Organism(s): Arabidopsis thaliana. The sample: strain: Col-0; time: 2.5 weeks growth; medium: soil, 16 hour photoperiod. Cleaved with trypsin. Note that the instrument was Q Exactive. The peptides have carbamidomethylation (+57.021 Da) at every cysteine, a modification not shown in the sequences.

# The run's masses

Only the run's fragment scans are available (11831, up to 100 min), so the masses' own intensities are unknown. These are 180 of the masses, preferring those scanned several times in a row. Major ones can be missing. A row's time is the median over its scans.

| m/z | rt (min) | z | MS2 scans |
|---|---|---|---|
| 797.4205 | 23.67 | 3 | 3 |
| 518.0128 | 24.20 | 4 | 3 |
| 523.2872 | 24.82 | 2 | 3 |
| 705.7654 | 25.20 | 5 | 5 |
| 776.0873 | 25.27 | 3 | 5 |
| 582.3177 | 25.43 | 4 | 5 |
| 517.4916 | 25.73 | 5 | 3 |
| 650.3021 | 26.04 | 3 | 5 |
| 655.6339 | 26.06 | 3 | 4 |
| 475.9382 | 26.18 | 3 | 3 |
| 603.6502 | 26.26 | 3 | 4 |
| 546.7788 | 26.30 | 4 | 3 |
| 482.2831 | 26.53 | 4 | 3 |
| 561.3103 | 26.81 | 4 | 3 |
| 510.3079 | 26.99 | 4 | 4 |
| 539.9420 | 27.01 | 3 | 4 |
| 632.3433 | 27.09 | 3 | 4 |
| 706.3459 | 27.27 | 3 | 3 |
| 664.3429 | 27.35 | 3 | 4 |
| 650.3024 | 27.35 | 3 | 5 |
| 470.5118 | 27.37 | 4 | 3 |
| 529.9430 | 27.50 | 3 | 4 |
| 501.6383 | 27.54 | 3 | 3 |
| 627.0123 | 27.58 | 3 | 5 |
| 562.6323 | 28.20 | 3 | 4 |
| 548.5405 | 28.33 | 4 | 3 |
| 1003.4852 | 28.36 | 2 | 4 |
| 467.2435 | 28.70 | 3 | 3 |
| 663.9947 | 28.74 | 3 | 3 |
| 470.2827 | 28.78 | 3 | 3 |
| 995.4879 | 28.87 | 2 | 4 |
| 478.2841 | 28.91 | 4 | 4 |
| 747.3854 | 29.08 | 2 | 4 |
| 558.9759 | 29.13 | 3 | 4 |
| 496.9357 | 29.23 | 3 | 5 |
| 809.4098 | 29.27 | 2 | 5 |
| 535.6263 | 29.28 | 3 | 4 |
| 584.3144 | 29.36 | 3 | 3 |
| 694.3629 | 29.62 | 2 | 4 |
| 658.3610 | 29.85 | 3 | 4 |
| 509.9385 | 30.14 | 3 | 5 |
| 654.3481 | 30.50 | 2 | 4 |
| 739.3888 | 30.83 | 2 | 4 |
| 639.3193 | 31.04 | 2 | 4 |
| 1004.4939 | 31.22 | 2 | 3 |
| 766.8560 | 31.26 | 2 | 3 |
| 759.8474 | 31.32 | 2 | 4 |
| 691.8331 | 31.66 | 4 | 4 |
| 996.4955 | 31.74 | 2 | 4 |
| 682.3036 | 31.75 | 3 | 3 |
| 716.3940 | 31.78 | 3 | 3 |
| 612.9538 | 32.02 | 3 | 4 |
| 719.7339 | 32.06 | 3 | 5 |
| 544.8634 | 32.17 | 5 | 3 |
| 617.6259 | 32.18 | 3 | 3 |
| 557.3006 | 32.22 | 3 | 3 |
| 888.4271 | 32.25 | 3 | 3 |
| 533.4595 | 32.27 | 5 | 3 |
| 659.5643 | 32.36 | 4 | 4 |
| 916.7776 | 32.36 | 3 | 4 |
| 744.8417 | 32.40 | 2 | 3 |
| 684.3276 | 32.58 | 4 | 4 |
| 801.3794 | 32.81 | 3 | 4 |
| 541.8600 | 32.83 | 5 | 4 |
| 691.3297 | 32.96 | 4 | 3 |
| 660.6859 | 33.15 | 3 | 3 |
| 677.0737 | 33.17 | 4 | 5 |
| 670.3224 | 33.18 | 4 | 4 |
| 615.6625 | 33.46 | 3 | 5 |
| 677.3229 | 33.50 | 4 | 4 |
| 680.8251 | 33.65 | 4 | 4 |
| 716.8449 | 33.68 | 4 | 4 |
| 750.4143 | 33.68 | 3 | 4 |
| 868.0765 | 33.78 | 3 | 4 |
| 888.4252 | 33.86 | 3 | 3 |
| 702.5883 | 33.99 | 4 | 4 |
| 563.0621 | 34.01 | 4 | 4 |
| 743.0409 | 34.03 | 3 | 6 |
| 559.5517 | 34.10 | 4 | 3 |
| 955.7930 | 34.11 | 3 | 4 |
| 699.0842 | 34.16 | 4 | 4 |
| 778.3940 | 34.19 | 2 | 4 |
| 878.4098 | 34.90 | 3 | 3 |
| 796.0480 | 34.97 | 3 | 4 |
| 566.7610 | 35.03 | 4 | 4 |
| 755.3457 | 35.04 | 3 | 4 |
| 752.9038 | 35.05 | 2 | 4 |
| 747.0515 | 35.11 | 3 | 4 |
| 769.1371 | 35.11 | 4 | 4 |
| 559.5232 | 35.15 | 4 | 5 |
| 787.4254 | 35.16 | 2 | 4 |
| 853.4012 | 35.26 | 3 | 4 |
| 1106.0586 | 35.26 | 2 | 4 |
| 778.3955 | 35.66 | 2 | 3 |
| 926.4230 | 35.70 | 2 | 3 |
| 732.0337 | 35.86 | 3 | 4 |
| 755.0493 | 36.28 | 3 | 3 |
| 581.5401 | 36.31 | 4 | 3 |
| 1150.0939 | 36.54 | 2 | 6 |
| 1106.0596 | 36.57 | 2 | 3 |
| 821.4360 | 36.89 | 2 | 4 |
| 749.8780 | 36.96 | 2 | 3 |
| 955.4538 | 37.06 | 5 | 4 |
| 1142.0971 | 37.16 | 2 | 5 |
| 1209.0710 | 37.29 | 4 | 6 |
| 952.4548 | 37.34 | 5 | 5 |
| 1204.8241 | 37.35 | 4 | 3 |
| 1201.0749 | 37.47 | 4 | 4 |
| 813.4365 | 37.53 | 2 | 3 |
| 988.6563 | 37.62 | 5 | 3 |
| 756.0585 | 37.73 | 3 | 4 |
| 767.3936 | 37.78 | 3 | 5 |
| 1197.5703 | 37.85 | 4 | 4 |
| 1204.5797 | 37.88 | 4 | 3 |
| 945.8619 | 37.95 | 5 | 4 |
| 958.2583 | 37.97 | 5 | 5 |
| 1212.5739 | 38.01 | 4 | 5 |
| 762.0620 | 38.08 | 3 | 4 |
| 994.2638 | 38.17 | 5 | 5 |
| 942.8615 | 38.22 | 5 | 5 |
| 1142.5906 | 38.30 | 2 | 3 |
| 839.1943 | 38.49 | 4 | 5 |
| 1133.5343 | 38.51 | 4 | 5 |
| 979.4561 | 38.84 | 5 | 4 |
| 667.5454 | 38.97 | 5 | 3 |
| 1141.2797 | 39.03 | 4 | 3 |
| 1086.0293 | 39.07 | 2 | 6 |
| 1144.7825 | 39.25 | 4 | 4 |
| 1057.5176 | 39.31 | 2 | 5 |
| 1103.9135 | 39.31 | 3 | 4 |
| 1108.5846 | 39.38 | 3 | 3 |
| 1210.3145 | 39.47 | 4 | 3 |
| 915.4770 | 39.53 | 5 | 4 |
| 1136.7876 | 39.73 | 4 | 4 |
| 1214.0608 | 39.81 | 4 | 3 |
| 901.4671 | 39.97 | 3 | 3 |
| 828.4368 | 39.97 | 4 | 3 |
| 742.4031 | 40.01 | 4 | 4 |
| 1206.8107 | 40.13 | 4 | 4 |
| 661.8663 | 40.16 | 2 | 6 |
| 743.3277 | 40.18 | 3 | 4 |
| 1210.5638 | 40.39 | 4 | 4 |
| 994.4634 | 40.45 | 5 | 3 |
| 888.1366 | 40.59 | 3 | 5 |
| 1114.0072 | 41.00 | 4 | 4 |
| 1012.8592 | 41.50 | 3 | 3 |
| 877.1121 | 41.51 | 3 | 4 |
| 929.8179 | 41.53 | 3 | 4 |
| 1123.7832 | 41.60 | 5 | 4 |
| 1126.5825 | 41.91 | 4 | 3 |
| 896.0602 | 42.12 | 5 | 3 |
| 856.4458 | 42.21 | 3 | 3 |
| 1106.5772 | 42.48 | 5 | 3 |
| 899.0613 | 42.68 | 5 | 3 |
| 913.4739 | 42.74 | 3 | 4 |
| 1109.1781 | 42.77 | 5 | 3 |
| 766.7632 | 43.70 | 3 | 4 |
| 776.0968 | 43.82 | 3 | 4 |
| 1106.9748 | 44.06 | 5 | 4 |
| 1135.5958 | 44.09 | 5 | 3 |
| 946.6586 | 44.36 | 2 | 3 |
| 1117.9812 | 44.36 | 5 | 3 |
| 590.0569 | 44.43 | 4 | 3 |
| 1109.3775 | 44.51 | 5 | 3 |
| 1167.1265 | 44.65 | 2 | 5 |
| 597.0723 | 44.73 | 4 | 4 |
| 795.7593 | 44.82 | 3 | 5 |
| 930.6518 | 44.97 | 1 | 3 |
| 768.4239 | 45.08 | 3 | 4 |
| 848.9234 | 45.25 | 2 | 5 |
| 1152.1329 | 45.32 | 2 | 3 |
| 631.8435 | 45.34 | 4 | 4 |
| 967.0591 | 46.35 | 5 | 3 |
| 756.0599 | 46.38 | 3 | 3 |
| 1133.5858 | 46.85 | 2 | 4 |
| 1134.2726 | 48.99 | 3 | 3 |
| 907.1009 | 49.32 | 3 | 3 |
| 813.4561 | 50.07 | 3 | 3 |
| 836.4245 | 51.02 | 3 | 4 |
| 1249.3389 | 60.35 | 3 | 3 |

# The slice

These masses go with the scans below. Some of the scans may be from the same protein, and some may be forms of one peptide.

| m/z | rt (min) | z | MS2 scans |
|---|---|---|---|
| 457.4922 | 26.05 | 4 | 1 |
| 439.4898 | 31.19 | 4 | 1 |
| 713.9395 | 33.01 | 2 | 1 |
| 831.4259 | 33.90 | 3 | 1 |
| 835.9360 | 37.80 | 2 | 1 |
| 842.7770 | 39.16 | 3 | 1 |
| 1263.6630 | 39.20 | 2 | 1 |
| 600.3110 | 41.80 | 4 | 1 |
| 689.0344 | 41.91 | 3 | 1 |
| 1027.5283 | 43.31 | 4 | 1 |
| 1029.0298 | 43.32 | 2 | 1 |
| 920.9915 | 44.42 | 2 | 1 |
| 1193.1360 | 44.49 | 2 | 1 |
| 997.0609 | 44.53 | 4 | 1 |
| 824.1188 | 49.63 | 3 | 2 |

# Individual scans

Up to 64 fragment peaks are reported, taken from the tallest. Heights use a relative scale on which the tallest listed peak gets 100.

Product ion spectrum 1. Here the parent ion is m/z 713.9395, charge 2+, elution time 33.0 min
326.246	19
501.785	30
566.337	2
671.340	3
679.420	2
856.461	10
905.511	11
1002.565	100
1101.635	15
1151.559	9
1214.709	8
Peptide: LVIVPPELAYGKK
Certainty: 0.99
What each peak is:
b3	326.25
y9++	501.79
y5	566.34
int. PPELAY	671.34
y6	679.42
y8	905.51
y9	1002.57
y10	1101.64
y11	1214.71

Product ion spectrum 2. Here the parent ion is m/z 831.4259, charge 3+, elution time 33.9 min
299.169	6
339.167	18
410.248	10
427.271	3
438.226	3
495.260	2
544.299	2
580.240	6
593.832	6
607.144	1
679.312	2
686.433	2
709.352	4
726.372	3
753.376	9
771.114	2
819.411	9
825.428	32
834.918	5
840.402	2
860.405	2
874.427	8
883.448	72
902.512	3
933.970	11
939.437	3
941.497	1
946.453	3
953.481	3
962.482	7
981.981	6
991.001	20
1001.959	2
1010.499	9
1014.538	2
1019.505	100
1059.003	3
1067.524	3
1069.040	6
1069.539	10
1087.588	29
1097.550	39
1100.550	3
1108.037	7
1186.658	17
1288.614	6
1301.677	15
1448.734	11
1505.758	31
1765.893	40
Peptide: QGLGVGGGTPYGFDVGQSERGNVLK
Certainty: 0.99
What each peak is:
b3	299.17
b4-NH3	339.17
b5-NH3	438.23
b6-NH3	495.26
y10++	544.30
int. PYGFD	580.24
y11++	593.83
int. PYGFDV	679.31
y6	686.43
b9-H2O	709.35
y14++	753.38
prec-H2O+++	825.43
y15++	834.92
y16-H2O++	874.43
y16++	883.45
y8	902.51
y17++	933.97
y18-H2O++	953.48
y18++	962.48
b20++	981.98
y19++	991.00
b21-NH3++	1001.96
b21++	1010.50
y20++	1019.51
b22-NH3++	1059.00
y21++	1069.04
y21++ M+1	1069.54
y10	1087.59
y22++	1097.55
b23-H2O++	1108.04
y11	1186.66
b14-H2O	1288.61
y12	1301.68
y13	1448.73
y14	1505.76
y16	1765.89

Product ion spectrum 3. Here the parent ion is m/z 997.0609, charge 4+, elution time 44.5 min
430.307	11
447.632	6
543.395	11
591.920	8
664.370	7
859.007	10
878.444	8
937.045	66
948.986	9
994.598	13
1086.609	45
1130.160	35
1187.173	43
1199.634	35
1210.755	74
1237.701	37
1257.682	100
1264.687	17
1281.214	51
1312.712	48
Peptide: IVWDSEVKEIILSTNSGQIGVLANHAPIATAVDIGILK
Certainty: 0.60
What each peak is:
y4	430.31
y5	543.40
y17++	859.01
y19++	937.05
b10	1199.63
y12	1210.76
b11	1312.71

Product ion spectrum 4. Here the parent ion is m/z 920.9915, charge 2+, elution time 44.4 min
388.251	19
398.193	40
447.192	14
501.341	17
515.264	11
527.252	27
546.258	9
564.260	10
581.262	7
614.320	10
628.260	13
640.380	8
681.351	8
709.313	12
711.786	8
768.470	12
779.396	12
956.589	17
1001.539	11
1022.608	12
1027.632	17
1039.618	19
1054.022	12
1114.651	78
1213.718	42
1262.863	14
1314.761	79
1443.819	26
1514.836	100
Peptide: YYAETVSALNEVLAKLG
Certainty: 0.99
What each peak is:
y4	388.25
y5	501.34
b5	628.26
b6-H2O	709.31
y9	956.59
y10	1027.63
y11	1114.65
y12	1213.72
y13	1314.76
y14	1443.82
y15	1514.84

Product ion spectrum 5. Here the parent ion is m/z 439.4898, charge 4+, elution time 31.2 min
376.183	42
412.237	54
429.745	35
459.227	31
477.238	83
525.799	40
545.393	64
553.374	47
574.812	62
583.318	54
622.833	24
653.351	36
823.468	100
Peptide: LFDTIDNLDYAAKKK
Certainty: 0.90
What each peak is:
b3	376.18
y7++	412.24
b4-H2O	459.23
b4	477.24
y9++	525.80
y10-NH3++	574.81
y10++	583.32
y7	823.47

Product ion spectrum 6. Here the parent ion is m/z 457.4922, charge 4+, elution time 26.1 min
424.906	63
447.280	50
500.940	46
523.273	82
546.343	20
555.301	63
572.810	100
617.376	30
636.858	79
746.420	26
Peptide: YYDIKVGNGAEAVKGSR
Certainty: 0.99
What each peak is:
y13+++	424.91
y15+++	500.94
y11++	523.27
y5	546.34
y16+++	555.30
y12++	572.81
y6	617.38
y13++	636.86
y7	746.42

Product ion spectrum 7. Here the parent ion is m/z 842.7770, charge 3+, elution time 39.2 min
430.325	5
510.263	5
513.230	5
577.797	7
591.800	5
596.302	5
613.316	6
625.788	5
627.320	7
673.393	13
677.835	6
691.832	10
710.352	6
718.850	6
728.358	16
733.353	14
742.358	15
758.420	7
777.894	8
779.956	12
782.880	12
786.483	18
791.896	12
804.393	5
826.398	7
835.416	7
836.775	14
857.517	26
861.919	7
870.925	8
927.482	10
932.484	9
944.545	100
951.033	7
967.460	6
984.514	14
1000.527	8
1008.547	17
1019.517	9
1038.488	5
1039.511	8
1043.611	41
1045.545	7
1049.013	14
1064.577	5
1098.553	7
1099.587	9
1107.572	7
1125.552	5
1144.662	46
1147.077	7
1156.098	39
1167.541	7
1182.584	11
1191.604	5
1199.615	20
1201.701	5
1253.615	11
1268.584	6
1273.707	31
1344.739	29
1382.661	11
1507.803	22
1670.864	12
Peptide: KSPSQAEKYYAETVSALNEVLAK
Certainty: 0.99
What each peak is:
b9++	510.26
int. PSQAE	513.23
b10++	591.80
b11++	627.32
y6	673.39
b12++	691.83
b7-H2O	710.35
b7	728.36
b13-H2O++	733.35
b13++	742.36
b14-H2O++	782.88
y7	786.48
b14++	791.90
b15-H2O++	826.40
b15++	835.42
prec-H2O+++	836.78
y8	857.52
b16-H2O++	861.92
b16++	870.93
b17++	927.48
y9	944.55
b9	1019.52
y10	1043.61
b19++	1049.01
b20++	1098.55
y20++	1107.57
y11	1144.66
y21-H2O++	1147.08
y21++	1156.10
b10	1182.58
y22++	1199.62
b11	1253.62
y12	1273.71
y13	1344.74
b12	1382.66
y14	1507.80
y15	1670.86

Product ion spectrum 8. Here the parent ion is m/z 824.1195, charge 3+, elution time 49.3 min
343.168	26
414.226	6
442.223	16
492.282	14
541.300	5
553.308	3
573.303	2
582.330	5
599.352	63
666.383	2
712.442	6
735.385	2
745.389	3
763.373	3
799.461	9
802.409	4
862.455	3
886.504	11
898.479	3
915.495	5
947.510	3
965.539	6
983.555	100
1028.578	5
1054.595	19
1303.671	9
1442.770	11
Peptide: unknown

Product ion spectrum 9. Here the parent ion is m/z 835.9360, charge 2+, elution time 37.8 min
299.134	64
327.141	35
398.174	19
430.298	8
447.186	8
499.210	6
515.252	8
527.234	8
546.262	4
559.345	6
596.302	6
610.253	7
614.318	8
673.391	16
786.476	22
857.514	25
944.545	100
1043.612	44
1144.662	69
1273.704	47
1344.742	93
Relative to scan 4, the neutral mass is about 170.11 Da lighter. Moved by the same mass: that scan's y9 to 786.48 (y7 here), y10 to 857.51 (y8 here), y11 to 944.55 (y9 here), y12 to 1043.61 (y10 here), y13 to 1144.66 (y11 here).
Peptide: YYAETVSALNEVLAK
Certainty: 0.99
What each peak is:
b3	398.17
y5	559.35
b5-H2O	610.25
y6	673.39
y7	786.48
y8	857.51
y9	944.55
y10	1043.61
y11	1144.66
y12	1273.70
y13	1344.74

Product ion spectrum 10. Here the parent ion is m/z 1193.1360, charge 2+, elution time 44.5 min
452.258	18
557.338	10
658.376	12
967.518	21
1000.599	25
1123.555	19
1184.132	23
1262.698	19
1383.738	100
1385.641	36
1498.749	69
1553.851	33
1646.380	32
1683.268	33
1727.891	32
Peptide: SLKDLTTKLFDTIDNLDYAAK
Certainty: 0.90
What each peak is:
y4	452.26
b5	557.34
b6	658.38
b17++	967.52
b9	1000.60
y10	1123.56
prec-H2O++	1184.13
b11	1262.70
y12	1385.64
y13	1498.75
y15	1727.89

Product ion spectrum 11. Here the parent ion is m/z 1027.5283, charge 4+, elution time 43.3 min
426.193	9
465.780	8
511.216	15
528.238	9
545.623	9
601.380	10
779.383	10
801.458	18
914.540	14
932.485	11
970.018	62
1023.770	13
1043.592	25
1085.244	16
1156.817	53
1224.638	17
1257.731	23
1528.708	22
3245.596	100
Peptide: IGNNEITILVNDAEKNSDIDPQEAQQTLEIAEANLRK
Certainty: 0.60
What each peak is:
b5-NH3	511.22
b5	528.24
y5	601.38
y7	801.46
y8	914.54
y17++	970.02
y9	1043.59
y11	1257.73

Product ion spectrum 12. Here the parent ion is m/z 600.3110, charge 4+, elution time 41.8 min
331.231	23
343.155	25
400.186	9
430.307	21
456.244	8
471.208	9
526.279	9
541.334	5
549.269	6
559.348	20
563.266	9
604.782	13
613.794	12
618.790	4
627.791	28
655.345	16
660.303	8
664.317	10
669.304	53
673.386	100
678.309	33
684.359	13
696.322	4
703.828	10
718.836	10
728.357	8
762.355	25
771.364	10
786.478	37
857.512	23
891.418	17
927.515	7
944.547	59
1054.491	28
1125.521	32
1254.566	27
Against scan 7, the neutral mass is about 128.09 Da lighter. Shared peaks include that scan's y6, y7, y8 and y9. Moved by the same mass, divided by the ion's charge: scan 7's b9 to 891.42 (b8 here), b10 to 1054.49 (b9 here), b11 to 1125.52 (b10 here), b11++ to 563.27 (b10++ here), b12 to 1254.57 (b11 here).
Peptide: SPSQAEKYYAETVSALNEVLAK
Certainty: 0.99
What each peak is:
y3	331.23
b4	400.19
y4	430.31
int. LNEV	456.24
y5-H2O	541.33
y5	559.35
b10++	563.27
b11-H2O++	618.79
b11++	627.79
b12-H2O++	669.30
y6	673.39
b12++	678.31
b13-H2O++	718.84
b7	728.36
b14-H2O++	762.36
b14++	771.36
y7	786.48
y8	857.51
b8	891.42
y9-NH3	927.52
y9	944.55
b9	1054.49
b10	1125.52
b11	1254.57

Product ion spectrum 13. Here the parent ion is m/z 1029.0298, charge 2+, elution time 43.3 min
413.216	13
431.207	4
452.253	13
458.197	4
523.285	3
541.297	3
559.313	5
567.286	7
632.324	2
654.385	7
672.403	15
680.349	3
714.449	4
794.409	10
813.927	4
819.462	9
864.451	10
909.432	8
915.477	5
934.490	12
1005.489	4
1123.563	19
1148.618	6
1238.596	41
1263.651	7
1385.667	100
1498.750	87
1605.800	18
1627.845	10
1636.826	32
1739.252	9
Compared with scan 10, this peptide measures about 328.21 Da lighter. Shared peaks include that scan's y4, y10, y12 and y13. Moved by the same mass: scan 10's b9 to 672.40 (b6 here), b11 to 934.49 (b8 here).
Peptide: DLTTKLFDTIDNLDYAAK
Certainty: 0.99
What each peak is:
b4	431.21
y4	452.25
b5-H2O	541.30
b5	559.31
y5	567.29
b11++	632.32
b6-H2O	654.39
b6	672.40
y7	794.41
y14++	813.93
b7	819.46
y15++	864.45
y8	909.43
b8	934.49
y9-NH3	1005.49
y10	1123.56
b10	1148.62
y11	1238.60
b11	1263.65
y12	1385.67
y13	1498.75
b14	1605.80

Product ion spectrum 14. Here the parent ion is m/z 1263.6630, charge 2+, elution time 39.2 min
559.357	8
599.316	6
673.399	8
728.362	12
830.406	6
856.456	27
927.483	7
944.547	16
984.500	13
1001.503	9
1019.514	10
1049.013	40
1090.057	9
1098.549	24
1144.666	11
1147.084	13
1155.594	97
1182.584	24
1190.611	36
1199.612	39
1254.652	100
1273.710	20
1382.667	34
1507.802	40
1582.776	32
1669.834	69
The same neutral mass as scan 7, at another charge and at about the same time. The peaks in common include scan 7's b19++, b20++, y6, y9, y11, y12, y14 and y22++.
Peptide: KSPSQAEKYYAETVSALNEVLAK
Certainty: 0.99
What each peak is:
b6	599.32
y6	673.40
b7	728.36
b8	856.46
b17++	927.48
y9	944.55
b18++	984.50
b9-H2O	1001.50
b9	1019.51
b19++	1049.01
b20++	1098.55
y11	1144.67
y21-H2O++	1147.08
b10	1182.58
b22++	1190.61
y22++	1199.61
prec-H2O++	1254.65
y12	1273.71
b12	1382.67
y14	1507.80
b14	1582.78
b15	1669.83

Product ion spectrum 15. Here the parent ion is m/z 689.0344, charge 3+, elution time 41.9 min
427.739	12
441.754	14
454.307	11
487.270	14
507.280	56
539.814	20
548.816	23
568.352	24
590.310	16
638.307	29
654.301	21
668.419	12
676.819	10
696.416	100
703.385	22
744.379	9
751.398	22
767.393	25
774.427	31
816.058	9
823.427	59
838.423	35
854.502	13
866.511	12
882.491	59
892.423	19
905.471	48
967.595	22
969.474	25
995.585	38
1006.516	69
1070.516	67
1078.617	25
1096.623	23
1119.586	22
Peptide: IRLANQWLTMALM[Oxidation]GGFAR
Certainty: 0.99
What each peak is:
b7++	441.75
b4	454.31
b9-H2O++	539.81
b9++	548.82
b5	568.35
y6	654.30
a6	668.42
y12-NH3++	676.82
b6	696.42
y7-CH4SO	703.39
y7	767.39
y8-CH4SO	774.43
y8	838.42
a7	854.50
b7	882.49
y9-CH4SO	905.47
y9	969.47
b8	995.59
y10-CH4SO	1006.52
y10	1070.52
b9-H2O	1078.62
b9	1096.62

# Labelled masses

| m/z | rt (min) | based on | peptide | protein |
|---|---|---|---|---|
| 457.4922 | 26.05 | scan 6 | YYDIKVGNGAEAVKGSR | FKBP16-4 |
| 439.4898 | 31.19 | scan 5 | LFDTIDNLDYAAKKK | PSBQ1 |
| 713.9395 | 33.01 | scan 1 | LVIVPPELAYGKK | FKBP16-4 |
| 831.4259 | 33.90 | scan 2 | QGLGVGGGTPYGFDVGQSERGNVLK | FKBP16-4 |
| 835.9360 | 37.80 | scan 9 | YYAETVSALNEVLAK | PSBQ1 |
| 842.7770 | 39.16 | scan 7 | KSPSQAEKYYAETVSALNEVLAK | PSBQ1 |
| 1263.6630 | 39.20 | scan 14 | KSPSQAEKYYAETVSALNEVLAK | PSBQ1 |
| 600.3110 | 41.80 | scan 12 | SPSQAEKYYAETVSALNEVLAK | PSBQ1 |
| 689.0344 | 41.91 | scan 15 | IRLANQWLTMALM[Oxidation]GGFAR | atpE |
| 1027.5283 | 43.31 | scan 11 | IGNNEITILVNDAEKNSDIDPQEAQQTLEIAEANLRK (uncertain) | atpE, if the peptide is right |
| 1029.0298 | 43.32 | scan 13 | DLTTKLFDTIDNLDYAAK | PSBQ1 |
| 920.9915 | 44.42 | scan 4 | YYAETVSALNEVLAKLG | PSBQ1 |
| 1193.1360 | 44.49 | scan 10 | SLKDLTTKLFDTIDNLDYAAK | PSBQ1 |
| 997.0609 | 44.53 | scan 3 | IVWDSEVKEIILSTNSGQIGVLANHAPIATAVDIGILK (uncertain) | atpE, if the peptide is right |
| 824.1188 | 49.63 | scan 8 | unknown | - |

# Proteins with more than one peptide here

- Scans 1, 2 and 6: 3 peptides of Peptidyl-prolyl cis-trans isomerase FKBP16-4, chloroplastic (FKBP16-4, Q9SR70). These scans cover residues 109-125, 144-168 and 184-196 of its 230 residues.
- Scans 4, 5, 7, 9, 10, 12, 13 and 14: 7 peptides of Oxygen-evolving enhancer protein 3-1, chloroplastic (PSBQ1, Q9XFT3). These scans cover residues 178-224 of its 224 residues.